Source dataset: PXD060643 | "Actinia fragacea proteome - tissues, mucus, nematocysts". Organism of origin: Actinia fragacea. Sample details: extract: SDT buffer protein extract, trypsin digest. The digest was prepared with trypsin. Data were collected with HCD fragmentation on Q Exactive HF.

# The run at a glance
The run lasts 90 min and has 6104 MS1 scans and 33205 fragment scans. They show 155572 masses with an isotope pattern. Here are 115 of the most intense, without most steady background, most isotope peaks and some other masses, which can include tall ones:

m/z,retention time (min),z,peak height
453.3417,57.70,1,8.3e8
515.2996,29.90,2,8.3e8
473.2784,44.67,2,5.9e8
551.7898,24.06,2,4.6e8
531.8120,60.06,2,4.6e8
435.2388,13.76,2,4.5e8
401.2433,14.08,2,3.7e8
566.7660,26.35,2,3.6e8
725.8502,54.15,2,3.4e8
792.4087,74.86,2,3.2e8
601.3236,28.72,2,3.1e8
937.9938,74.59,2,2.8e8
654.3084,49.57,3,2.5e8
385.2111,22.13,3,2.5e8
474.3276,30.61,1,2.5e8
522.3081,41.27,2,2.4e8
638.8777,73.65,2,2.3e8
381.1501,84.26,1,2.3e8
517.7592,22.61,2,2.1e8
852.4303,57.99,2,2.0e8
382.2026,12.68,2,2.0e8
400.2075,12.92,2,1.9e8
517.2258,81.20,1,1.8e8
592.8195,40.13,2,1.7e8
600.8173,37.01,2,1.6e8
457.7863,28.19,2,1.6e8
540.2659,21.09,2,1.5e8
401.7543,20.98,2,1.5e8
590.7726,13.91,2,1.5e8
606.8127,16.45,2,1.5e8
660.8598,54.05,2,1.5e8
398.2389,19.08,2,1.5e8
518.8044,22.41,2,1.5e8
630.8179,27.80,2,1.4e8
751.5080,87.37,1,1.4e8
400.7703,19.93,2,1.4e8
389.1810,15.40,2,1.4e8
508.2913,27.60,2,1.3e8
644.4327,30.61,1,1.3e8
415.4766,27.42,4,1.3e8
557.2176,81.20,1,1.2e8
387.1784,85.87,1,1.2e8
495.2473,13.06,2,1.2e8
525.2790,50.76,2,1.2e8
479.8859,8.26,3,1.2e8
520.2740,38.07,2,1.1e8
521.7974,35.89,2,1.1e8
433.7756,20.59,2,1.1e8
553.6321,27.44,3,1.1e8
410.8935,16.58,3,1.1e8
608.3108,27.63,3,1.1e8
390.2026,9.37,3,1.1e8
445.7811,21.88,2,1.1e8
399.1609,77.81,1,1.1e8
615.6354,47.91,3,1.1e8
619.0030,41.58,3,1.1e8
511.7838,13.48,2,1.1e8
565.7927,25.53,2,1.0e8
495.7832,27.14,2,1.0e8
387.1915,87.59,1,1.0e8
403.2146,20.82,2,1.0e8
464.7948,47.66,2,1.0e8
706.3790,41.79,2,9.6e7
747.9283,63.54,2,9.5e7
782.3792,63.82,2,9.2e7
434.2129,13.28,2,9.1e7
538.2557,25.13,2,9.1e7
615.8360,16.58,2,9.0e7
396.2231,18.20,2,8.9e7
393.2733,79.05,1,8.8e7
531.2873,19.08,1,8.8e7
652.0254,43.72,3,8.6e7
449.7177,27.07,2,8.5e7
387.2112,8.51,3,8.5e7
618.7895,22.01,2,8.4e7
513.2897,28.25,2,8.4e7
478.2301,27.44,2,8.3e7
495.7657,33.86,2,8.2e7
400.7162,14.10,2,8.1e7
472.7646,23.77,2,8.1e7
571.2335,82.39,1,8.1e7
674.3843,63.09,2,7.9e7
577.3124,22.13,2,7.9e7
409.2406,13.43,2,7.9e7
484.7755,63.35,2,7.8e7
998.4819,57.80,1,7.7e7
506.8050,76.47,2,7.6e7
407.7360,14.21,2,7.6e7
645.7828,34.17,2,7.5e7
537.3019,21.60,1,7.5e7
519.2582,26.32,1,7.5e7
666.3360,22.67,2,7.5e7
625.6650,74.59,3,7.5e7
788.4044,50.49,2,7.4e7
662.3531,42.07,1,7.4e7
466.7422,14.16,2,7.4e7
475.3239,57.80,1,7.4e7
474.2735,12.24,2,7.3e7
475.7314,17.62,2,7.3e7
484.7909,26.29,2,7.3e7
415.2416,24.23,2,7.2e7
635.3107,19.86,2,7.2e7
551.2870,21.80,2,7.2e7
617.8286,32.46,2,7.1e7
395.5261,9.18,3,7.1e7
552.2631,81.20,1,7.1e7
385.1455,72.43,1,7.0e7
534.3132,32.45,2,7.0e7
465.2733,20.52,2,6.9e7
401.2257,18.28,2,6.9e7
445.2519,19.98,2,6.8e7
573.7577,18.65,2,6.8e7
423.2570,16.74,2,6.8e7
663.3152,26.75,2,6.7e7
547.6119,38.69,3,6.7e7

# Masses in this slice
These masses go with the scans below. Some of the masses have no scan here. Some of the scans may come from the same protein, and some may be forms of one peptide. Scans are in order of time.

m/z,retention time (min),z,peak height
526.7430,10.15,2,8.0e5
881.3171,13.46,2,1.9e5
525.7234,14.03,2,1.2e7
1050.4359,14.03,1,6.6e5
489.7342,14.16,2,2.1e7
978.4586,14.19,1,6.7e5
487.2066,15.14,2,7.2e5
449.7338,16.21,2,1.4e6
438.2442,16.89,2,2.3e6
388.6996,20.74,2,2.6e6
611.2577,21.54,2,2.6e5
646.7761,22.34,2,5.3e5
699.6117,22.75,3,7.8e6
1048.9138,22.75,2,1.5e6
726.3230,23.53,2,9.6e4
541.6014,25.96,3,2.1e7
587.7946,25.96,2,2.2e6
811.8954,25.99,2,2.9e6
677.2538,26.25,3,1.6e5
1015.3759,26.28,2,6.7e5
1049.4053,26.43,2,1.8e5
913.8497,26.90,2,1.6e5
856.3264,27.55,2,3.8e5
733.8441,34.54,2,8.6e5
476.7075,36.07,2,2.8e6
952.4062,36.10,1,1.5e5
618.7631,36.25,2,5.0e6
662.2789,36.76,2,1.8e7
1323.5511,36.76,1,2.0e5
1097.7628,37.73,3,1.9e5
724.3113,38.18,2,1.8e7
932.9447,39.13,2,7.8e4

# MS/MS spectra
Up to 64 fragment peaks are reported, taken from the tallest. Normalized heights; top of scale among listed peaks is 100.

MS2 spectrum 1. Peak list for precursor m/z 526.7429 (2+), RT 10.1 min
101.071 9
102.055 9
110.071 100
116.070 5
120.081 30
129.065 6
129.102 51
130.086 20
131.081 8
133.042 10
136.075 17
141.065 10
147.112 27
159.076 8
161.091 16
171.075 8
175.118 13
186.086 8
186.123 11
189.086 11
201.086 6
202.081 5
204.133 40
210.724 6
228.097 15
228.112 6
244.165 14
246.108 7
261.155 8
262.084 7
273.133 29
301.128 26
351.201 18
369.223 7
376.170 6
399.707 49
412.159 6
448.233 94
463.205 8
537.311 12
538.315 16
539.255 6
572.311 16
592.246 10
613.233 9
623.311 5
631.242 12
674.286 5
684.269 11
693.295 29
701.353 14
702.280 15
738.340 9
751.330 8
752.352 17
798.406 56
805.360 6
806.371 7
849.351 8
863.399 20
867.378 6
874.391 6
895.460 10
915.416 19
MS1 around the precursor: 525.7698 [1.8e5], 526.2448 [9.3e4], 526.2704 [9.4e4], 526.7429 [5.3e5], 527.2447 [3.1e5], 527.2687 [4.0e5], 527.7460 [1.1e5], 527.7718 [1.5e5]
Annotation: 147.11: y1+ +K; 204.13: y2+ +G; 351.20: y3+ +F; 623.31: y6+ +NSA; 752.35: y7+ +E; 915.42: y8+ +Y; 301.13: b2+ +HY; 631.24: b5+ +ENS; 702.28: b6+ +A; 849.35: b7+ +F; 129.10: y1-H2O+; 130.09: y1-NH3+; 186.12: y2-H2O+; 412.16: b3-H2O+; 613.23: b5-H2O+; 684.27: b6-H2O+; 273.13: a2+; 674.29: a6+; 102.06: immonium E; 110.07: immonium H; 120.08: immonium F; 136.08: immonium Y
Likeliest peptide: HYENSAFGK, near certain, 99%

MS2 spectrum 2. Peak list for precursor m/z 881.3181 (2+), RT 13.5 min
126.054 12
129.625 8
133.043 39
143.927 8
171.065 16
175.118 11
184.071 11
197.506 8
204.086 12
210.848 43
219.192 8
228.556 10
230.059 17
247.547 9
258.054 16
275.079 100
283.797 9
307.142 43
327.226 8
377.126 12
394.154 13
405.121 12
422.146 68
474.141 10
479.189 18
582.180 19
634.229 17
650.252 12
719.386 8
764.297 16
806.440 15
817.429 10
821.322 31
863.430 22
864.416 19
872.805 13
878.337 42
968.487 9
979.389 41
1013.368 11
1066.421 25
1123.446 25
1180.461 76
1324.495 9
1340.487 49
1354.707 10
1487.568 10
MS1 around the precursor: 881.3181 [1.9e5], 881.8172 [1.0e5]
Annotation: 307.14: y2+ +C[Carbamidomethyl]K; 479.19: y4+ +GD; 650.25: y6+ +GN; 764.30: y8+ +GG; 821.32: y9+ +G; 878.34: y10+ +G; 979.39: y11+ +T; 1066.42: y12+ +S; 1123.45: y13+ +G; 1180.46: y14+ +G; 1487.57: y16+ +FC[Carbamidomethyl]; 275.08: b2+ +C[Carbamidomethyl]N; 422.15: b3+ +F; 582.18: b4+ +C[Carbamidomethyl]; 1340.49: b15+; 258.05: b2-NH3+; 405.12: b3-NH3+; 133.04: a1+; 394.15: a3+; 872.81: parent-NH3++
Likeliest peptide: C[Carbamidomethyl]NFC[Carbamidomethyl]GGSTGGGGGNGDC[Carbamidomethyl]K, near certain, 99%

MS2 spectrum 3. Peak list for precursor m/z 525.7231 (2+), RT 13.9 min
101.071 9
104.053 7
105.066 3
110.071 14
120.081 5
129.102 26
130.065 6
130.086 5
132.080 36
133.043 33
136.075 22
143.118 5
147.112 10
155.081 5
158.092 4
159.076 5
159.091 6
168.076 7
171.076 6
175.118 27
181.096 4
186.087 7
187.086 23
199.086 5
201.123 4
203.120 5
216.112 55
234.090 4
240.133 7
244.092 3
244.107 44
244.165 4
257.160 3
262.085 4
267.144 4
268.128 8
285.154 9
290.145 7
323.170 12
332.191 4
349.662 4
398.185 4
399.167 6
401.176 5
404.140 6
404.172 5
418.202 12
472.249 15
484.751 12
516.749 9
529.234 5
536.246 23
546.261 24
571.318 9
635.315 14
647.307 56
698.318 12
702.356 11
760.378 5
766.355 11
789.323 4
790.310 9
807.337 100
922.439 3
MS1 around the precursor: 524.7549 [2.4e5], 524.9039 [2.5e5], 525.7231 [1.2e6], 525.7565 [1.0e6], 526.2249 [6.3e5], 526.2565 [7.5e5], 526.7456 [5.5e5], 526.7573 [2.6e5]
Annotation: 175.12: y1+ +R; 290.15: y2+ +D; 418.20: y3+ +Q; 546.26: y4+ +Q; 647.31: y5+ +T; 807.34: y6+ +C[Carbamidomethyl]; 404.17: y6++; 244.11: b2+ +GW; 404.14: b3+ +C[Carbamidomethyl]; 158.09: y1-NH3+; 401.18: y3-NH3+; 529.23: y4-NH3+; 789.32: y6-H2O+; 790.31: y6-NH3+; 216.11: a2+; 234.09: internal C[Carbamidomethyl]T-CO; 244.09: internal QD; 262.09: internal C[Carbamidomethyl]T; 101.07: immonium Q; 133.04: immonium C(cam); 159.09: immonium W
Likeliest peptide: GWC[Carbamidomethyl]TQQDR, near certain, 99%

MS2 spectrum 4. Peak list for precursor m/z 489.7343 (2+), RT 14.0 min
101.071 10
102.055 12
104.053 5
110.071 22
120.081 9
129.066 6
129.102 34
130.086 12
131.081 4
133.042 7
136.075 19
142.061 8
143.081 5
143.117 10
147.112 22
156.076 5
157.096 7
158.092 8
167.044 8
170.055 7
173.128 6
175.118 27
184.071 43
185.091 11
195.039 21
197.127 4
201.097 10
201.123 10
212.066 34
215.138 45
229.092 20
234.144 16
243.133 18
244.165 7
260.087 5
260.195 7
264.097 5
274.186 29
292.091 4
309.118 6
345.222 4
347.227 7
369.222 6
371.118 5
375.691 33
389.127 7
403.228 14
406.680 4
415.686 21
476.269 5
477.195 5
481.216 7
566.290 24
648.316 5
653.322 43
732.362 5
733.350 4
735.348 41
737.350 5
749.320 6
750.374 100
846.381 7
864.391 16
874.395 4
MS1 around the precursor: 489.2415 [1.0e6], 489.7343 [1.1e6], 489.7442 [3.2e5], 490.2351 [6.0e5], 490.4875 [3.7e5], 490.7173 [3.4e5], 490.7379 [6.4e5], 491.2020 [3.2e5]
Annotation: 175.12: y1+ +R; 274.19: y2+ +V; 403.23: y3+ +E; 566.29: y4+ +Y; 653.32: y5+ +S; 750.37: y6+ +P; 375.69: y6++; 229.09: b2+ +NN; 158.09: y1-NH3+; 732.36: y6-H2O+; 733.35: y6-NH3+; 212.07: b2-NH3+; 309.12: b3-NH3+; 201.10: a2+; 481.22: parent-NH3++; 157.10: internal PS-CO; 185.09: internal PS; 477.20: internal PSYE; 102.06: immonium E; 136.08: immonium Y
Likeliest peptide: NNPSYEVR, near certain, 99%

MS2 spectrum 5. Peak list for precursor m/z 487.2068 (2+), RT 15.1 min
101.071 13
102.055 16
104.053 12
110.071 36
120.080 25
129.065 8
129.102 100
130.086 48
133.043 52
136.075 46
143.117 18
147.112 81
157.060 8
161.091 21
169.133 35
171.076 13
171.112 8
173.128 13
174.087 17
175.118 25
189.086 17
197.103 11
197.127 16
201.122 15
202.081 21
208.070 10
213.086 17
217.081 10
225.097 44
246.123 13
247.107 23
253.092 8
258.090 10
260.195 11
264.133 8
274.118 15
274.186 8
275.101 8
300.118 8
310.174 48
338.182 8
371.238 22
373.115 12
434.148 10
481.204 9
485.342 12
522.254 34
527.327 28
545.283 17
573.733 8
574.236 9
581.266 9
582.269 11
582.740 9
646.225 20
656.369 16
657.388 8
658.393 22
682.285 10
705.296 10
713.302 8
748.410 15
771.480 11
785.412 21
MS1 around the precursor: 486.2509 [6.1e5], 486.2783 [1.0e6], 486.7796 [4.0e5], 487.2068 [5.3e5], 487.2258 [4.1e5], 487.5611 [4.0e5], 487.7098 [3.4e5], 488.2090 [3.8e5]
Annotation: 147.11: y1+ +K; 310.17: y2+ +Y; 522.25: y4+ +PD; 682.29: y5+ +C[Carbamidomethyl]; 129.10: y1-H2O+; 130.09: y1-NH3+; 274.12: b2-H2O+; 275.10: b2-NH3+; 434.15: b3-H2O+; 646.23: b5-H2O+; 101.07: a1+; 264.13: a2+; 373.12: internal C[Carbamidomethyl]PD; 133.04: immonium C(cam); 136.08: immonium Y
Likeliest peptide: QYC[Carbamidomethyl]PDYK, very likely, 95%

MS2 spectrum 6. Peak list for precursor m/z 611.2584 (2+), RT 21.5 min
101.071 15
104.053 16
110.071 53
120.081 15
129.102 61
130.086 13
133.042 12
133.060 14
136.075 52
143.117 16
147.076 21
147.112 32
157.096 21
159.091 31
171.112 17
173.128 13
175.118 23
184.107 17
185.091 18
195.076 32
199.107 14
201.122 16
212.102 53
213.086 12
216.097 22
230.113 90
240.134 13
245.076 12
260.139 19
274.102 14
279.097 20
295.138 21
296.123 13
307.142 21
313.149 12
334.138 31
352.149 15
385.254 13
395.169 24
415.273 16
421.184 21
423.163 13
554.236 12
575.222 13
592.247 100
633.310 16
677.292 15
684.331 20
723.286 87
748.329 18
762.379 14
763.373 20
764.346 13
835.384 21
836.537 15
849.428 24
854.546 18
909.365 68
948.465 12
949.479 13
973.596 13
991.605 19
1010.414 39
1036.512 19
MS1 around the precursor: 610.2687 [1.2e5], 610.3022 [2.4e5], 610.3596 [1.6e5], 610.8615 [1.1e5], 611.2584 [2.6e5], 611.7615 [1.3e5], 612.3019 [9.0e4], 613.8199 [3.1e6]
Annotation: 147.11: y1+ +K; 307.14: y2+ +C[Carbamidomethyl]; 421.18: y3+ +N; 592.25: y5+ +GN; 723.29: y6+ +M; 909.37: y7+ +W; 1010.41: y8+ +T; 554.24: y9++ +P; 212.10: b2+ +NP; 313.15: b3+ +T; 129.10: y1-H2O+; 130.09: y1-NH3+; 575.22: y5-NH3+; 195.08: b2-NH3+; 295.14: b3-H2O+; 296.12: b3-NH3+; 184.11: a2+; 104.05: immonium M; 133.04: immonium C(cam); 159.09: immonium W
Likeliest peptide: NPTWMGNNC[Carbamidomethyl]K, near certain, 99%

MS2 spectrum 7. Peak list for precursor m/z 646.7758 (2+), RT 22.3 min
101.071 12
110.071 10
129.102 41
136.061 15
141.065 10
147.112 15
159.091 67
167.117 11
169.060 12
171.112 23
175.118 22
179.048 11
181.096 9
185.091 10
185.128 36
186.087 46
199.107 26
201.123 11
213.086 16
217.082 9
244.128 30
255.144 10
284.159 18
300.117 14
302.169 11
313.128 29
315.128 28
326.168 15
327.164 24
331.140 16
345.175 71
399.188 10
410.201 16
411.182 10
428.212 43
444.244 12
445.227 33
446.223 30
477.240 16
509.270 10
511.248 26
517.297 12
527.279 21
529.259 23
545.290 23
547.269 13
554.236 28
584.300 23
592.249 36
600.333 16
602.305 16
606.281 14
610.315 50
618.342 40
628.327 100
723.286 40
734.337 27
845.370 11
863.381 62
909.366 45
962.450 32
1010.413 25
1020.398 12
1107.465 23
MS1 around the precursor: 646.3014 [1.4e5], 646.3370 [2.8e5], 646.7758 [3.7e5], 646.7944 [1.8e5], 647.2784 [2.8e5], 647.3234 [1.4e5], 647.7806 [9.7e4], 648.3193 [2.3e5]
Relative to scan 6, the neutral mass is about 71.03 Da heavier. The peaks in common include scan 6's y1+, y5+, y6+, y7+, y8+ and y9++.
Annotation: 147.11: y1+ +K; 592.25: y5+; 723.29: y6+ +M; 909.37: y7+ +W; 1010.41: y8+ +T; 1107.47: y9+ +P; 554.24: y9++; 186.09: b2+ +AN; 129.10: y1-H2O+; 169.06: b2-NH3+; 255.14: a3+; 159.09: immonium W
Likeliest peptide: ANPTWMGNNC[Carbamidomethyl]K, near certain, 99%

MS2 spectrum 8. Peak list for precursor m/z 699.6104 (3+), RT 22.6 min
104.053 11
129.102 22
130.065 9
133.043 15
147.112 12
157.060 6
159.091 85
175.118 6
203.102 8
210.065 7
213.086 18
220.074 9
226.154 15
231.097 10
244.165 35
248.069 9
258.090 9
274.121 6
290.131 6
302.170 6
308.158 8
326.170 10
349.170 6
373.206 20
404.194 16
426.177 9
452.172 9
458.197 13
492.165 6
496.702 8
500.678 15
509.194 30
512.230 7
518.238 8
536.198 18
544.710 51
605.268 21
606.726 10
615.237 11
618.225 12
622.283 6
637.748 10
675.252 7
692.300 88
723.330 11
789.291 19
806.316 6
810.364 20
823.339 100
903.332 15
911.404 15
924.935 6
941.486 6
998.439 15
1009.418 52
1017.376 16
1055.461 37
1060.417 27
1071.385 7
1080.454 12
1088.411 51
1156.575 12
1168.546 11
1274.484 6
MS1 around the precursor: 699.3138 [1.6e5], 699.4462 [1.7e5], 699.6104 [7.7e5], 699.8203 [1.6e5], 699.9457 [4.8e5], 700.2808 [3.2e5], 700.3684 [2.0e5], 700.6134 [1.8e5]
Annotation: 147.11: y1+ +K; 244.17: y2+ +P; 404.19: y3+ +C[Carbamidomethyl]; 518.24: y4+ +N; 605.27: y5+ +S; 692.30: y6+ +S; 823.34: y7+ +M; 1009.42: y8+ +W; 1080.45: y9+ +A; 458.20: b4+; 618.23: b5+ +C[Carbamidomethyl]; 675.25: b6+ +G; 789.29: b7+ +N; 903.33: b8+ +N; 452.17: b8++; 1017.38: b9+ +N; 509.19: b9++; 1088.41: b10+ +A; 544.71: b10++; 1274.48: b11+ +W; 637.75: b11++; 129.10: y1-H2O+; 226.15: y2-H2O+; 806.32: y7-NH3+; 496.70: y8-NH3++; 500.68: b9-NH3++; 1071.39: b10-NH3+; 536.20: b10-NH3++; 1060.42: a10+; 258.09: internal C[Carbamidomethyl]P; 104.05: immonium M; 133.04: immonium C(cam); 159.09: immonium W
Likeliest peptide: DRGEC[Carbamidomethyl]GNNNAWMSSNC[Carbamidomethyl]PK, very likely, 90%

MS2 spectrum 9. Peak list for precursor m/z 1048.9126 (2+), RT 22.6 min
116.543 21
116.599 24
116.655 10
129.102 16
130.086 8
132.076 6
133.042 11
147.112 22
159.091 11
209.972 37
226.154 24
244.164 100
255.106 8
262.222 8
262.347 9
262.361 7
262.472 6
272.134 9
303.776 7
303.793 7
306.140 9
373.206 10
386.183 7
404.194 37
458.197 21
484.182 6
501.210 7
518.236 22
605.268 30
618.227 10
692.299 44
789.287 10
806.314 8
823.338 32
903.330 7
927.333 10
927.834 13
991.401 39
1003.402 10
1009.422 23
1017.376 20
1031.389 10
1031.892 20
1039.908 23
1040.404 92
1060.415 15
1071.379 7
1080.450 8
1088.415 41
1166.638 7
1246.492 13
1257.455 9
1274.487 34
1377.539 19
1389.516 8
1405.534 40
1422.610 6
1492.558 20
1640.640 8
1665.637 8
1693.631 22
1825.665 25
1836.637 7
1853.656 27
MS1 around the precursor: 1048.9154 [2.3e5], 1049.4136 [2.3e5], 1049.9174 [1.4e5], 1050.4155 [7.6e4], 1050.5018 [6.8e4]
Same neutral mass as scan 8, in a different charge state and at about the same time. Shared peaks include scan 8's y2+, y3+, y4+, y5+, y6+, y7+, y8+ and y9+.
Annotation: 147.11: y1+ +K; 244.16: y2+ +P; 404.19: y3+ +C[Carbamidomethyl]; 518.24: y4+ +N; 605.27: y5+ +S; 692.30: y6+ +S; 823.34: y7+ +M; 1009.42: y8+ +W; 1080.45: y9+ +A; 991.40: y17++; 272.13: b2+ +DR; 458.20: b4+ +GE; 618.23: b5+ +C[Carbamidomethyl]; 789.29: b7+ +GN; 903.33: b8+ +N; 1017.38: b9+ +N; 1088.42: b10+ +A; 1274.49: b11+ +W; 1405.53: b12+ +M; 1492.56: b13+ +S; 1693.63: b15+ +SN; 1853.66: b16+ +C[Carbamidomethyl]; 927.33: b16++; 129.10: y1-H2O+; 130.09: y1-NH3+; 226.15: y2-H2O+; 386.18: y3-H2O+; 501.21: y4-NH3+; 806.31: y7-NH3+; 255.11: b2-NH3+; 1071.38: b10-NH3+; 1257.46: b11-NH3+; 1836.64: b16-NH3+; 1060.42: a10+; 1246.49: a11+; 1377.54: a12+; 1665.64: a15+; 1825.67: a16+; 1039.91: parent-H2O++; 1040.40: parent-NH3++; 133.04: immonium C(cam); 159.09: immonium W; 927.83: b16++ M+1
Likeliest peptide: DRGEC[Carbamidomethyl]GNNNAWMSSNC[Carbamidomethyl]PK, near certain, 99%

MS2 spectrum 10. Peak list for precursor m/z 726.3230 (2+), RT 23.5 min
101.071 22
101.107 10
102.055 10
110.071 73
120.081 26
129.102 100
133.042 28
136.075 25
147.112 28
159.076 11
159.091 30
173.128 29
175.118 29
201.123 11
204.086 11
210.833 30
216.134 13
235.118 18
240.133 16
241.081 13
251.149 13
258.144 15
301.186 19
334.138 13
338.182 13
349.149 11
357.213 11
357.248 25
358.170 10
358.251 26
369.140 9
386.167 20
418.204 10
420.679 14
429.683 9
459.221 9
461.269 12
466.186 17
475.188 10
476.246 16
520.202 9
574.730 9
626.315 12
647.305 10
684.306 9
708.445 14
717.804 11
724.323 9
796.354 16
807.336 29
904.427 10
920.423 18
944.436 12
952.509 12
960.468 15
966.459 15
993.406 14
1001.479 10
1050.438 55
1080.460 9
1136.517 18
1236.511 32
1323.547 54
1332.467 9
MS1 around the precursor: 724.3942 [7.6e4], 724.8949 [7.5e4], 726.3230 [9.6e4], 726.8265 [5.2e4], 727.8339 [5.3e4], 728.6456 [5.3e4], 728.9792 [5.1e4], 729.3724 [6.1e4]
Against scan 3, this peptide measures about 401.20 Da heavier. The peaks in common include that scan's y1+, y3+, y5+ and y6+.
Annotation: 175.12: y1+ +R; 418.20: y3+ +QD; 647.31: y5+ +TQ; 807.34: y6+ +C[Carbamidomethyl]; 993.41: y7+ +W; 1050.44: y8+ +G; 1236.51: y9+ +W; 1323.55: y10+ +S; 216.13: b2+ +KS; 101.11: a1+; 717.80: parent-NH3++; 358.17: internal TQQ; 101.07: immonium Q; 133.04: immonium C(cam); 159.09: immonium W
Likeliest peptide: KSWGWC[Carbamidomethyl]TQQDR, near certain, 99%

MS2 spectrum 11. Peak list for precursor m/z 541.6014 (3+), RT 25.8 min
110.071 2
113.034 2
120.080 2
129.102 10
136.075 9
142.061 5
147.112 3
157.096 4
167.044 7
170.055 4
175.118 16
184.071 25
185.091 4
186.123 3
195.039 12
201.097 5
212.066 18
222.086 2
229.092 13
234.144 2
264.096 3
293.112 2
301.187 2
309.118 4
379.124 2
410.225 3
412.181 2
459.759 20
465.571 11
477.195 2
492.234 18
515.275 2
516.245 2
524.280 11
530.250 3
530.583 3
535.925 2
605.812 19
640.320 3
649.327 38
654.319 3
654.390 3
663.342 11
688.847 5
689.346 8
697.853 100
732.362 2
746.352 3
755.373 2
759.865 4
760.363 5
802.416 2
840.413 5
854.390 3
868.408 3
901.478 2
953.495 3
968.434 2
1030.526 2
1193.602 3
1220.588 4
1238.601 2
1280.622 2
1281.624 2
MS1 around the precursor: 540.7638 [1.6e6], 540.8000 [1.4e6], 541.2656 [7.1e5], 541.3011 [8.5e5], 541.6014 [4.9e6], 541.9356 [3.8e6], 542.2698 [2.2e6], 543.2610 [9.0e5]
Against scan 4, this peptide measures about 644.33 Da heavier. Recurring here: that scan's b2+ and y1+. Moved by the same mass, divided by the ion's charge: that scan's y6++ to 697.85 (y11++ here).
Annotation: 175.12: y1+ +R; 663.34: y5+; 410.23: y6++ +R; 459.76: y7++ +V; 524.28: y8++ +E; 605.81: y9++ +Y; 649.33: y10++ +S; 697.85: y11++ +P; 465.57: y11+++; 229.09: b2+ +NN; 802.42: y6-NH3+; 901.48: y7-NH3+; 1030.53: y8-NH3+; 515.28: y8-H2O++; 1280.62: y10-NH3+; 640.32: y10-H2O++; 688.85: y11-H2O++; 689.35: y11-NH3++; 212.07: b2-NH3+; 309.12: b3-NH3+; 201.10: a2+; 535.93: parent-NH3+++; 157.10: internal PS-CO; 185.09: internal PS; 293.11: internal YE; 477.20: internal PSYE; 732.36: internal PSYEVR; 136.08: immonium Y; 1281.62: y10-NH3+ M+1
Likeliest peptide: NNPSYEVRPVYER, near certain, 99%

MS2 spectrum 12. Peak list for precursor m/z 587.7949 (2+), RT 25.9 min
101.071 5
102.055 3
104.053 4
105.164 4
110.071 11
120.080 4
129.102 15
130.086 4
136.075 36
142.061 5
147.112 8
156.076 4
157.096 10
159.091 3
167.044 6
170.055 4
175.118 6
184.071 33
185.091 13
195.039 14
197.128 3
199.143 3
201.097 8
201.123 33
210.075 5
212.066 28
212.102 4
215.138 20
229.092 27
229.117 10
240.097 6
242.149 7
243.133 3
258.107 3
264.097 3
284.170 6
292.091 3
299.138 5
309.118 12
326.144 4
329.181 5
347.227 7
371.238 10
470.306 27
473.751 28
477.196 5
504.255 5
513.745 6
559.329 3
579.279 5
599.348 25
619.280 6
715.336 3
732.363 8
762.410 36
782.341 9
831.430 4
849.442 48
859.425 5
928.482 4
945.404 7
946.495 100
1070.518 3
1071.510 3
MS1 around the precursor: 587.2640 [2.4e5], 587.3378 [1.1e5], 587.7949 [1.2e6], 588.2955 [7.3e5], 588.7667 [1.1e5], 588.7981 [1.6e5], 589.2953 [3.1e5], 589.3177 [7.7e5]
Relative to scan 4, this peptide measures about 196.12 Da heavier. Recurring here: that scan's b2+. Moved by the same mass: scan 4's y1+ to 371.24 (y3+ here), y2+ to 470.31 (y4+ here), y3+ to 599.35 (y5+ here), y4+ to 762.41 (y6+ here), y5+ to 849.44 (y7+ here).
Annotation: 215.14: y2+ +PV; 371.24: y3+ +R; 470.31: y4+ +V; 599.35: y5+ +E; 762.41: y6+ +Y; 849.44: y7+ +S; 946.50: y8+ +P; 473.75: y8++; 229.09: b2+ +NN; 326.14: b3+ +P; 197.13: y2-H2O+; 831.43: y7-H2O+; 928.48: y8-H2O+; 212.07: b2-NH3+; 309.12: b3-NH3+; 201.10: a2+; 579.28: parent-NH3++; 157.10: internal PS-CO; 185.09: internal PS; 201.12: internal EV-CO; 212.10: internal NP; 229.12: internal EV; 477.20: internal PSYE; 732.36: internal PSYEVR; 102.06: immonium E; 136.08: immonium Y
Likeliest peptide: NNPSYEVRPV, near certain, 99%

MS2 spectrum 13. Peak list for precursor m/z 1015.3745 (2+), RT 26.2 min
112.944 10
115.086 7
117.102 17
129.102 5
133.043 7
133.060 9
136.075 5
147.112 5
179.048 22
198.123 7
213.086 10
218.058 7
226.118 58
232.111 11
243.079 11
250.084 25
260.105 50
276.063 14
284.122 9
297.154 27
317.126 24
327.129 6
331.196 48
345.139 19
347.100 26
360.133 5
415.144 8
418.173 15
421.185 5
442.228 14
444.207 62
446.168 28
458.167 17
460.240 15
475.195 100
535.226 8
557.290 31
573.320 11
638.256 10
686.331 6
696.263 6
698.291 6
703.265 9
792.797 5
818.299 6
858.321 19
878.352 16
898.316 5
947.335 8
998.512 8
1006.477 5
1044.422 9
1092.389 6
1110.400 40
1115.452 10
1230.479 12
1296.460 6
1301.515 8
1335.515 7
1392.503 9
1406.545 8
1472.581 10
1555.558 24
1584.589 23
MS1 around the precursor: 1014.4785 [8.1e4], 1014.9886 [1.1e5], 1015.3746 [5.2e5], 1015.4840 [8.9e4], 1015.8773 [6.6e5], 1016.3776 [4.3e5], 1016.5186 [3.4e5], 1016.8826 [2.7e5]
Annotation: 179.05: y1+ +C[Carbamidomethyl]; 250.08: y2+ +A; 475.20: y4+ +PQ; 638.26: y5+ +Y; 1584.59: y13+; 792.80: y13++; 260.11: b2+ +VC[Carbamidomethyl]; 317.13: b3+ +G; 446.17: b4+ +E; 1392.50: b12+; 1555.56: b13+ +Y; 360.13: y3-H2O+; 458.17: y4-NH3+; 818.30: b14-NH3++; 232.11: a2+; 418.17: a4+; 284.12: internal GEP; 297.15: internal PQA; 347.10: internal C[Carbamidomethyl]GE; 415.14: internal PDSD; 703.27: internal PDSDC[Carbamidomethyl]K; 133.04: immonium C(cam); 136.08: immonium Y
Likeliest peptide: VC[Carbamidomethyl]GEPDSDC[Carbamidomethyl]KDEYPQAC[Carbamidomethyl], very likely, 90%

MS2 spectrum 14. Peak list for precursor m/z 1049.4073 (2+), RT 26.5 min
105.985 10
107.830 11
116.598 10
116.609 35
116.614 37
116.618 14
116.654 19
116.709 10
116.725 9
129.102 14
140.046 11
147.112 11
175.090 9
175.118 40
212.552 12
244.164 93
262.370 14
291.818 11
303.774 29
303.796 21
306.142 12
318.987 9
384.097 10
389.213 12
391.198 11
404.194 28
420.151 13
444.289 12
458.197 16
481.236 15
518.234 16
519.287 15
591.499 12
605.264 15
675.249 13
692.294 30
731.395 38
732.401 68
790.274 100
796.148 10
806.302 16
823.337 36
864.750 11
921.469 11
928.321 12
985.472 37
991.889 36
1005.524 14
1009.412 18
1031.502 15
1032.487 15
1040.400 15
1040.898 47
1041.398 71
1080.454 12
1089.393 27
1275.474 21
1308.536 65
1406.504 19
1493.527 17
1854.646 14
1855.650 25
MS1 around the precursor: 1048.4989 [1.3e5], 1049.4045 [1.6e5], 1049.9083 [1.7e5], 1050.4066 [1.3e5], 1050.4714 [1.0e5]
Relative to scan 9, the neutral mass is about 0.99 Da heavier. Shared peaks include that scan's y2+, y3+, y4+, y5+, y6+, y7+, y8+ and y9+. Moved by the same mass: scan 9's b7+ to 790.27, b10+ to 1089.39, b11+ to 1275.47, b12+ to 1406.50, b13+ to 1493.53.
Annotation: 147.11: y1+ +K; 244.16: y2+ +P; 404.19: y3+ +C[Carbamidomethyl]; 518.23: y4+ +N; 605.26: y5+ +S; 692.29: y6+ +S; 823.34: y7+ +M; 1009.41: y8+ +W; 1080.45: y9+ +A; 1308.54: y11+ +NN; 991.89: y17++; 458.20: b4+; 675.25: b6+ +C[Carbamidomethyl]G; 790.27: b7+ +N[Deamidated]; 1089.39: b10+ +NNA; 1275.47: b11+ +W; 1406.50: b12+ +M; 1493.53: b13+ +S; 1854.65: b16+ +SNC[Carbamidomethyl]; 129.10: y1-H2O+; 806.30: y7-NH3+; 1040.40: parent-H2O++; 1040.90: parent-NH3++; 420.15: internal MSSN; 1041.40: parent-NH3++ M+1; 1855.65: b16+ M+1
Likeliest peptide: DRGEC[Carbamidomethyl]GN[Deamidated]NNAWMSSNC[Carbamidomethyl]PK, near certain, 99%

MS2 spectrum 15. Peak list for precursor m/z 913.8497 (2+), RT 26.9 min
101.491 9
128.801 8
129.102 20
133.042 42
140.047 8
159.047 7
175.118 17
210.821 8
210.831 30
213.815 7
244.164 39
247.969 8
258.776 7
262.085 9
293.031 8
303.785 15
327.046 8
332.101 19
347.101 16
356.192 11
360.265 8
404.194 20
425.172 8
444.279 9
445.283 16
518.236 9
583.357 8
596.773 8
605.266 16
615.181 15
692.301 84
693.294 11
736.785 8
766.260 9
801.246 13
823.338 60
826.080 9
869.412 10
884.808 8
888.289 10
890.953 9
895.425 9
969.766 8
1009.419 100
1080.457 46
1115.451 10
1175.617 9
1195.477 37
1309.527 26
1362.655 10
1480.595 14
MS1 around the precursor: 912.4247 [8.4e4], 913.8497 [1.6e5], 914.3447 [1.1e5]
Compared with scan 14, this peptide measures about 271.12 Da lighter. The peaks in common include that scan's y2+, y3+, y4+, y5+, y6+, y7+, y8+ and y9+.
Annotation: 244.16: y2+ +PK; 404.19: y3+ +C[Carbamidomethyl]; 518.24: y4+ +N; 605.27: y5+ +S; 692.30: y6+ +S; 823.34: y7+ +M; 1009.42: y8+ +W; 1080.46: y9+ +A; 1195.48: y10+ +N[Deamidated]; 1309.53: y11+ +N; 1480.60: y13+ +GN; 347.10: b3+ +GEC[Carbamidomethyl]; 129.10: y1-H2O+; 615.18: b6-NH3+; 801.25: b8-NH3+; 332.10: internal C[Carbamidomethyl]GN; 133.04: immonium C(cam)
Likeliest peptide: GEC[Carbamidomethyl]GNNN[Deamidated]AWMSSNC[Carbamidomethyl]PK, very likely, 95%

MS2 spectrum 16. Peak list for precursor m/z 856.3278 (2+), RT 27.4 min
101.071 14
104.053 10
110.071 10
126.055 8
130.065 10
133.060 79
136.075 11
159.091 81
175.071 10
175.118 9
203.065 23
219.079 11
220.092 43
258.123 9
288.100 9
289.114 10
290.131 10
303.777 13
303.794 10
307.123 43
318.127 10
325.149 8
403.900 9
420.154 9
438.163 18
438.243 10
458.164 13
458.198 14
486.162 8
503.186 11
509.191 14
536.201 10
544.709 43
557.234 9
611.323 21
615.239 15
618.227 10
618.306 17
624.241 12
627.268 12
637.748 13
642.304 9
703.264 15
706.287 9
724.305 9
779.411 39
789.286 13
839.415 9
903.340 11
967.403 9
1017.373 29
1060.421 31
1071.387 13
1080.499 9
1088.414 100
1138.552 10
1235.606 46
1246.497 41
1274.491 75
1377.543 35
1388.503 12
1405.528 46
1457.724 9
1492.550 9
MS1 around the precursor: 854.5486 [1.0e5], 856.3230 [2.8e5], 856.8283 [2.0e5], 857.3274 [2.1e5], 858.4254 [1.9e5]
Relative to scan 8, this peptide measures about 385.17 Da lighter. The peaks in common include that scan's b7+, b8+, b9+, b9++, b10+, b10++, b11+ and b11++. Moved by the same mass: that scan's y6+ to 307.12 (y3+ here), y7+ to 438.16 (y4+ here), y8+ to 624.24 (y5+ here).
Annotation: 133.06: y1+ +N; 220.09: y2+ +S; 307.12: y3+ +S; 438.16: y4+ +M; 624.24: y5+ +W; 458.20: b4+; 618.23: b5+ +C[Carbamidomethyl]; 789.29: b7+ +GN; 903.34: b8+ +N; 1017.37: b9+ +N; 509.19: b9++; 1088.41: b10+ +A; 544.71: b10++; 1274.49: b11+ +W; 637.75: b11++; 1405.53: b12+ +M; 703.26: b12++; 1492.55: b13+ +S; 203.07: y2-NH3+; 289.11: y3-H2O+; 420.15: y4-H2O+; 1071.39: b10-NH3+; 536.20: b10-NH3++; 1388.50: b12-NH3+; 1060.42: a10+; 1246.50: a11+; 1377.54: a12+; 175.07: internal SS; 219.08: internal MS; 258.12: internal AW; 290.13: internal WM-CO; 318.13: internal WM; 104.05: immonium M; 159.09: immonium W
Likeliest peptide: DRGEC[Carbamidomethyl]GNNNAWMSSN, near certain, 99%

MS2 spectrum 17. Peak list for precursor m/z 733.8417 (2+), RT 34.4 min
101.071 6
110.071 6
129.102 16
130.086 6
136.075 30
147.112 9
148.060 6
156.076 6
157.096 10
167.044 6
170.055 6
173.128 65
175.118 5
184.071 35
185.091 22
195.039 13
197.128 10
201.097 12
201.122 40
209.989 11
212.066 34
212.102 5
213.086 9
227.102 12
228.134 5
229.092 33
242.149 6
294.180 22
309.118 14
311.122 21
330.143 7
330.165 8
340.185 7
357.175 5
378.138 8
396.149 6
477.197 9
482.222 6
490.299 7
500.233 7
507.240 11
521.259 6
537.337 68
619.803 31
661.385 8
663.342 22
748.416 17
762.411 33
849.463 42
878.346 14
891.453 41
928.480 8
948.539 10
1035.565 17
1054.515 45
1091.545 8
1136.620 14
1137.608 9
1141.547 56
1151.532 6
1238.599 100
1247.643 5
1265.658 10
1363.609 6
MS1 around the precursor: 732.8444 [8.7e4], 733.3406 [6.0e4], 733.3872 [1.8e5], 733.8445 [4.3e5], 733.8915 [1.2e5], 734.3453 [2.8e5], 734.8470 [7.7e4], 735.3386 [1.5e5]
Relative to scan 11, the neutral mass is about 156.11 Da lighter. The peaks in common include that scan's b2+. Moved by the same mass, divided by the ion's charge: scan 11's y5+ to 507.24 (y4+ here), y11++ to 619.80 (y10++ here).
Annotation: 148.06: y1+ +E; 311.12: y2+ +Y; 507.24: y4+ +PV; 663.34: y5+ +R; 762.41: y6+ +V; 891.45: y7+ +E; 1054.52: y8+ +Y; 1141.55: y9+ +S; 1238.60: y10+ +P; 619.80: y10++; 229.09: b2+ +NN; 212.07: b2-NH3+; 309.12: b3-NH3+; 396.15: b4-NH3+; 201.10: a2+; 157.10: internal PS-CO; 185.09: internal PS; 197.13: internal PV; 212.10: internal NP; 477.20: internal PSYE; 136.08: immonium Y
Likeliest peptide: NNPSYEVRPVYE, very likely, 90%

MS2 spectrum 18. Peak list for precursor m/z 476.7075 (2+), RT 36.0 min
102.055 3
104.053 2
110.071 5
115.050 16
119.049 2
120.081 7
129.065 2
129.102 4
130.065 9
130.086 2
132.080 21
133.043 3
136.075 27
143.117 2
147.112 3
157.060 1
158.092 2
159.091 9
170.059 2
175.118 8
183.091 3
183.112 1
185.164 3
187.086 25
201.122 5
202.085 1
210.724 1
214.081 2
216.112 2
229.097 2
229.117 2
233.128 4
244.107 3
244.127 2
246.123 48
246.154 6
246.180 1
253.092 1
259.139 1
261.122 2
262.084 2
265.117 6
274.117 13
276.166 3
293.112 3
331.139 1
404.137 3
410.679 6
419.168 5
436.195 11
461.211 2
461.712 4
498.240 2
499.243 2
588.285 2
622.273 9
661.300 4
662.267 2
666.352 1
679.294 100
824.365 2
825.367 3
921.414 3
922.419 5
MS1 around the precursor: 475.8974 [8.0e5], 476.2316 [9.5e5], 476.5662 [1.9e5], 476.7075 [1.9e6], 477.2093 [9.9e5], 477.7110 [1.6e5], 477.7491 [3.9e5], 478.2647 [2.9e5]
Annotation: 175.12: y1+ +R; 276.17: y2+ +T; 436.20: y3+ +C[Carbamidomethyl]; 622.27: y4+ +W; 679.29: y5+ +G; 274.12: b2+ +SW; 331.14: b3+ +G; 158.09: y1-NH3+; 259.14: y2-NH3+; 419.17: y3-NH3+; 662.27: y5-NH3+; 246.12: a2+; 216.11: internal WG-CO; 244.11: internal WG; 262.08: internal C[Carbamidomethyl]T; 404.14: internal GWC[Carbamidomethyl]; 133.04: immonium C(cam); 159.09: immonium W
Likeliest peptide: SWGWC[Carbamidomethyl]TR, near certain, 99%

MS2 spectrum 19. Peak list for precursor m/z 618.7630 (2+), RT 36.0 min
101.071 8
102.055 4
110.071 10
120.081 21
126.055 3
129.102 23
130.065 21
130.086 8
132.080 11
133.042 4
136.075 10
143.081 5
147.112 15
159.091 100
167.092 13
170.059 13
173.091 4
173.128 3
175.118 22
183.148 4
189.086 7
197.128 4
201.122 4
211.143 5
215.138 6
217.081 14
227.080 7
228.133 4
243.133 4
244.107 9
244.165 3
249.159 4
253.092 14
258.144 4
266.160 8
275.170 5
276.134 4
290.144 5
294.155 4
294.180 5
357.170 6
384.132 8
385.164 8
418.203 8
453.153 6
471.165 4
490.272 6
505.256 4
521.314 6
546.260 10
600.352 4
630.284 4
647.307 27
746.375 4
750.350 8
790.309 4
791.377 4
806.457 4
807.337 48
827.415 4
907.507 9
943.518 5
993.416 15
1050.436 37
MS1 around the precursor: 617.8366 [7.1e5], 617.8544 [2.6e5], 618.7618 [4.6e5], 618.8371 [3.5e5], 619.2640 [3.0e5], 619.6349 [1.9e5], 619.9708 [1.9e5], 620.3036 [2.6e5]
Relative to scan 3, the neutral mass is about 186.08 Da heavier. Recurring here: that scan's y1+, y2+, y3+, y4+, y5+ and y6+.
Annotation: 175.12: y1+ +R; 290.14: y2+ +D; 418.20: y3+ +Q; 546.26: y4+ +Q; 647.31: y5+ +T; 807.34: y6+ +C[Carbamidomethyl]; 993.42: y7+ +W; 1050.44: y8+ +G; 244.11: b2+ +WG; 630.28: y5-NH3+; 790.31: y6-NH3+; 101.07: immonium Q; 133.04: immonium C(cam); 159.09: immonium W
Likeliest peptide: WGWC[Carbamidomethyl]TQQDR, near certain, 99%

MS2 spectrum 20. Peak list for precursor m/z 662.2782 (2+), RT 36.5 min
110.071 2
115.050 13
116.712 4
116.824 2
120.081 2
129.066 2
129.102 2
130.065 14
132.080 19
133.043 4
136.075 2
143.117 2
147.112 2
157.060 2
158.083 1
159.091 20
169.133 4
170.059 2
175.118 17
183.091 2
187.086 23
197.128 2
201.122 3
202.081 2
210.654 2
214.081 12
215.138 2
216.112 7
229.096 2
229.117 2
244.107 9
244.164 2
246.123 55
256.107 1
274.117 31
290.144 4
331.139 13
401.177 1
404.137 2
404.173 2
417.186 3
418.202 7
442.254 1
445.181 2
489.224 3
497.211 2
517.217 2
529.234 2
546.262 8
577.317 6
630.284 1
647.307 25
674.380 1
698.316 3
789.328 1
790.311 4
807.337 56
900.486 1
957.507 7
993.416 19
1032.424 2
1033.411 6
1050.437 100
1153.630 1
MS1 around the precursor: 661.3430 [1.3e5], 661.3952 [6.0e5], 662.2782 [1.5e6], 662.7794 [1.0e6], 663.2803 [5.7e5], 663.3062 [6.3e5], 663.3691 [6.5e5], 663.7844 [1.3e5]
Compared with scan 19, the neutral mass is about 87.03 Da heavier. The peaks in common include scan 19's y1+, y2+, y3+, y4+, y5+, y6+, y7+ and y8+. Shifted by that mass: that scan's b2+ to 331.14 (b3+ here).
Annotation: 175.12: y1+ +R; 290.14: y2+ +D; 418.20: y3+ +Q; 546.26: y4+ +Q; 647.31: y5+ +T; 807.34: y6+ +C[Carbamidomethyl]; 404.17: y6++; 993.42: y7+ +W; 497.21: y7++; 1050.44: y8+ +G; 274.12: b2+ +SW; 331.14: b3+ +G; 517.22: b4+ +W; 401.18: y3-NH3+; 529.23: y4-NH3+; 630.28: y5-NH3+; 789.33: y6-H2O+; 790.31: y6-NH3+; 1032.42: y8-H2O+; 1033.41: y8-NH3+; 256.11: b2-H2O+; 246.12: a2+; 489.22: a4+; 216.11: internal WG-CO; 244.11: internal WG; 404.14: internal GWC[Carbamidomethyl]; 133.04: immonium C(cam); 159.09: immonium W
Likeliest peptide: SWGWC[Carbamidomethyl]TQQDR, near certain, 99%

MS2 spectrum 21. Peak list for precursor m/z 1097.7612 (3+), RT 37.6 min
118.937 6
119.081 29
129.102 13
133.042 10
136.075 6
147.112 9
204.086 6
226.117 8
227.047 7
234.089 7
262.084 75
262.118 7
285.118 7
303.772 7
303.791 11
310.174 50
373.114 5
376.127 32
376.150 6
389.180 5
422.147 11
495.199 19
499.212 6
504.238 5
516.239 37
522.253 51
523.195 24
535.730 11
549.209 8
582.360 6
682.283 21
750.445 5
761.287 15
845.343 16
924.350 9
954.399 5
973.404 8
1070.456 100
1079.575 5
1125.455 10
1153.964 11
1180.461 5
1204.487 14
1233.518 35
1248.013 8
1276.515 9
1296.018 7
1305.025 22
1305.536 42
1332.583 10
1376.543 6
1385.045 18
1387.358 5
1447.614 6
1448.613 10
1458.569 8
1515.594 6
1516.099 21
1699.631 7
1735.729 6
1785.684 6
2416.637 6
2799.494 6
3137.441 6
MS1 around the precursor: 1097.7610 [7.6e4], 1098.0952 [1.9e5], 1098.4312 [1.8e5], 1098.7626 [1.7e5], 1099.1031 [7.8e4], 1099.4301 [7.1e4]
Compared with scan 5, the neutral mass is about 2317.86 Da heavier. Shared peaks include scan 5's y1+, y2+, y4+ and y5+.
Annotation: 147.11: y1+ +K; 310.17: y2+ +Y; 522.25: y4+ +PD; 682.28: y5+ +C[Carbamidomethyl]; 845.34: y6+ +Y; 973.40: y7+ +Q; 1070.46: y8+ +P; 535.73: y8++; 1233.52: y9+ +Y; 1332.58: y10+ +V; 1447.61: y11+ +D; 1735.73: y13+ +C[Carbamidomethyl]K; 954.40: y15++ +GD; 1125.46: y20++; 1153.96: y21++ +G; 1204.49: y22++ +T; 1248.01: y23++ +S; 1276.52: y24++ +G; 1305.03: y25++ +G; 1385.05: y26++ +C[Carbamidomethyl]; 1458.57: y27++ +F; 1515.59: y28++ +N; 262.08: b2+ +TC[Carbamidomethyl]; 376.13: b3+ +N; 523.20: b4+ +F; 129.10: y1-H2O+; 504.24: y4-H2O+; 1296.02: y25-H2O++; 1376.54: y26-NH3++; 234.09: a2+; 495.20: a4+; 226.12: internal PQ; 262.12: internal NF; 373.11: internal C[Carbamidomethyl]PD; 376.15: internal PDY; 389.18: internal YPQ; 422.15: internal C[Carbamidomethyl]NF; 549.21: internal PQYC[Carbamidomethyl]; 761.29: internal PQYC[Carbamidomethyl]PD; 133.04: immonium C(cam); 136.08: immonium Y; 1305.54: y25++ M+1; 1448.61: y11+ M+1
Likeliest peptide: TC[Carbamidomethyl]NFC[Carbamidomethyl]GGSTGGGGGNGDC[Carbamidomethyl]KDVYPQYC[Carbamidomethyl]PDYK, near certain, 99%

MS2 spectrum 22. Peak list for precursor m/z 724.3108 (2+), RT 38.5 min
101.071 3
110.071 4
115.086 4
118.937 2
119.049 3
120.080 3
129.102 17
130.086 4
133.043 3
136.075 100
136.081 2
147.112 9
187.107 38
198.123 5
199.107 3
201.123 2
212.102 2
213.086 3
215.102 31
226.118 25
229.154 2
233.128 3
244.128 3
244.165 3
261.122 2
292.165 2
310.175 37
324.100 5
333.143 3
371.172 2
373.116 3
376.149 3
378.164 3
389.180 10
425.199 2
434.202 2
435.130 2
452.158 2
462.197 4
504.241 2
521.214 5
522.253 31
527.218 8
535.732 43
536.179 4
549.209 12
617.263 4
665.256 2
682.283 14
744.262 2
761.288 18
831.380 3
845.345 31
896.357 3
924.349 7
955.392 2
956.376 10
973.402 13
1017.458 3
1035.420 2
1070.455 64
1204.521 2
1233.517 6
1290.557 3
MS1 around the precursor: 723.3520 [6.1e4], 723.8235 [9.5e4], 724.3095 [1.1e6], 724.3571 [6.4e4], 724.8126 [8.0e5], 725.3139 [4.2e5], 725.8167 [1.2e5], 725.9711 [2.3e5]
Compared with scan 5, this peptide measures about 474.21 Da heavier. The peaks in common include scan 5's y1+, y2+, y4+ and y5+.
Annotation: 147.11: y1+ +K; 310.18: y2+ +Y; 425.20: y3+ +D; 522.25: y4+ +P; 682.28: y5+ +C[Carbamidomethyl]; 845.35: y6+ +Y; 973.40: y7+ +Q; 1070.46: y8+ +P; 535.73: y8++; 1233.52: y9+ +Y; 617.26: y9++; 215.10: b2+ +DV; 378.16: b3+ +Y; 129.10: y1-H2O+; 130.09: y1-NH3+; 292.17: y2-H2O+; 504.24: y4-H2O+; 665.26: y5-NH3+; 955.39: y7-H2O+; 956.38: y7-NH3+; 527.22: y8-NH3++; 187.11: a2+; 198.12: internal PQ-CO; 213.09: internal PD; 226.12: internal PQ; 233.13: internal YP-CO; 261.12: internal YP; 324.10: internal YC[Carbamidomethyl]; 373.12: internal C[Carbamidomethyl]PD; 376.15: internal PDY; 389.18: internal YPQ; 452.16: internal QYC[Carbamidomethyl]; 536.18: internal YC[Carbamidomethyl]PD; 549.21: internal PQYC[Carbamidomethyl]; 761.29: internal PQYC[Carbamidomethyl]PD; 101.07: immonium Q; 133.04: immonium C(cam); 136.08: immonium Y
Likeliest peptide: DVYPQYC[Carbamidomethyl]PDYK, near certain, 99%

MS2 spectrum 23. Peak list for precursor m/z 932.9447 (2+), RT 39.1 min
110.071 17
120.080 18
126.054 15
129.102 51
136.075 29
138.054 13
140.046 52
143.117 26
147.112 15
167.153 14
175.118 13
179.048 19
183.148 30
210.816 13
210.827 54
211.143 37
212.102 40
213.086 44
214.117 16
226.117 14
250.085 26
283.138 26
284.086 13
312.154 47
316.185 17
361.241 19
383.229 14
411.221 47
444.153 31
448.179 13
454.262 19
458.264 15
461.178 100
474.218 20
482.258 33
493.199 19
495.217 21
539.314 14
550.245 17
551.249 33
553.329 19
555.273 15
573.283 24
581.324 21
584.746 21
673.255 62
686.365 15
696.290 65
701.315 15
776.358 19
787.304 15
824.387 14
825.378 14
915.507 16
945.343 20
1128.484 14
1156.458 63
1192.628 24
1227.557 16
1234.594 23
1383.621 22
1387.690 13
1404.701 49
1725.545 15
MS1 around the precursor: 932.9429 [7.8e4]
Annotation: 179.05: y1+ +C[Carbamidomethyl]; 250.09: y2+ +A; 461.18: y4+ +PN; 673.26: y6+ +PD; 787.30: y7+ +N; 1156.46: y11+; 1383.62: y13+ +VK; 482.26: b5+; 581.32: b6+ +V; 1192.63: b12+; 1404.70: b14+ +PD; 444.15: y4-NH3+; 1387.69: b14-NH3+; 143.12: a2+; 454.26: a5+; 553.33: a6+; 283.14: internal PNA; 312.15: internal PDV; 411.22: internal PDVV; 495.22: internal PDPNA; 539.31: internal PDVVK
Likeliest peptide: GLPDVVKPGTNNPDPNAC[Carbamidomethyl], very likely, 90%

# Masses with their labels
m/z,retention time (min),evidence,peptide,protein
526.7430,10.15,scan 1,HYENSAFGK,Metalloendopeptidase (A0A6P8HBG8)
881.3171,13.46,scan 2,C[Carbamidomethyl]NFC[Carbamidomethyl]GGSTGGGGGNGDC[Carbamidomethyl]K,Metalloendopeptidase (A0A6P8HBG8)
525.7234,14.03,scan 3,GWC[Carbamidomethyl]TQQDR,Metalloendopeptidase (A0A6P8HBG8)
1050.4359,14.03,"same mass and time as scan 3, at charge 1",GWC[Carbamidomethyl]TQQDR,Metalloendopeptidase (A0A6P8HBG8)
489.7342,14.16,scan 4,NNPSYEVR,Metalloendopeptidase (A0A6P8HBG8)
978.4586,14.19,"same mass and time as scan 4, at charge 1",NNPSYEVR,Metalloendopeptidase (A0A6P8HBG8)
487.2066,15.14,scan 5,QYC[Carbamidomethyl]PDYK,Metalloendopeptidase (A0A6P8HBG8)
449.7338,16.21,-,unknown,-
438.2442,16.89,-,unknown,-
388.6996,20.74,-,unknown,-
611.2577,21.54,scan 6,NPTWMGNNC[Carbamidomethyl]K,Metalloendopeptidase (A0A6P8HBG8)
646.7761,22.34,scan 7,ANPTWMGNNC[Carbamidomethyl]K,Metalloendopeptidase (A0A6P8HBG8)
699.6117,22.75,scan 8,DRGEC[Carbamidomethyl]GNNNAWMSSNC[Carbamidomethyl]PK,Metalloendopeptidase (A0A6P8HBG8)
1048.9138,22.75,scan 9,DRGEC[Carbamidomethyl]GNNNAWMSSNC[Carbamidomethyl]PK,Metalloendopeptidase (A0A6P8HBG8)
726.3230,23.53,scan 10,KSWGWC[Carbamidomethyl]TQQDR,Metalloendopeptidase (A0A6P8HBG8)
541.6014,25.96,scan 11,NNPSYEVRPVYER,Metalloendopeptidase (A0A6P8HBG8)
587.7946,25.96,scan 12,NNPSYEVRPV,Metalloendopeptidase (A0A6P8HBG8)
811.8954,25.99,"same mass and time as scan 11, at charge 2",NNPSYEVRPVYER,Metalloendopeptidase (A0A6P8HBG8)
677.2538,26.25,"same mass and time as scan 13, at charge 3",VC[Carbamidomethyl]GEPDSDC[Carbamidomethyl]KDEYPQAC[Carbamidomethyl],Metalloendopeptidase (A0A6P8HBG8)
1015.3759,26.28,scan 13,VC[Carbamidomethyl]GEPDSDC[Carbamidomethyl]KDEYPQAC[Carbamidomethyl],Metalloendopeptidase (A0A6P8HBG8)
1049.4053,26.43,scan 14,DRGEC[Carbamidomethyl]GN[Deamidated]NNAWMSSNC[Carbamidomethyl]PK,Metalloendopeptidase (A0A6P8HBG8)
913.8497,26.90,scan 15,GEC[Carbamidomethyl]GNNN[Deamidated]AWMSSNC[Carbamidomethyl]PK,Metalloendopeptidase (A0A6P8HBG8)
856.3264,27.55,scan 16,DRGEC[Carbamidomethyl]GNNNAWMSSN,Metalloendopeptidase (A0A6P8HBG8)
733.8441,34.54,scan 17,NNPSYEVRPVYE,Metalloendopeptidase (A0A6P8HBG8)
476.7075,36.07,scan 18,SWGWC[Carbamidomethyl]TR,Metalloendopeptidase (A0A6P8HBG8)
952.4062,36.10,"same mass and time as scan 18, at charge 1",SWGWC[Carbamidomethyl]TR,Metalloendopeptidase (A0A6P8HBG8)
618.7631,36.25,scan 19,WGWC[Carbamidomethyl]TQQDR,Metalloendopeptidase (A0A6P8HBG8)
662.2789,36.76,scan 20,SWGWC[Carbamidomethyl]TQQDR,Metalloendopeptidase (A0A6P8HBG8)
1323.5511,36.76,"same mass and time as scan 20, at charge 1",SWGWC[Carbamidomethyl]TQQDR,Metalloendopeptidase (A0A6P8HBG8)
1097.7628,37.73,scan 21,TC[Carbamidomethyl]NFC[Carbamidomethyl]GGSTGGGGGNGDC[Carbamidomethyl]KDVYPQYC[Carbamidomethyl]PDYK,Metalloendopeptidase (A0A6P8HBG8)
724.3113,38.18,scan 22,DVYPQYC[Carbamidomethyl]PDYK,Metalloendopeptidase (A0A6P8HBG8)
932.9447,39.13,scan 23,GLPDVVKPGTNNPDPNAC[Carbamidomethyl],Metalloendopeptidase (A0A6P8HBG8)

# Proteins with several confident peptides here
- Scans 1, 2, 3, 4, 5, 6, 7, 8, 9, 10, 11, 12, 13, 14, 15, 16, 17, 18, 19, 20, 21, 22 and 23: 21 peptides of Metalloendopeptidase (LOC116290089, A0A6P8HBG8, Actinia tenebrosa). These scans cover residues 238-246, 258-270, 291-308, 322-339, 343-359, 370-380, 472-478, 527-537 and 548-577 of its 602 residues.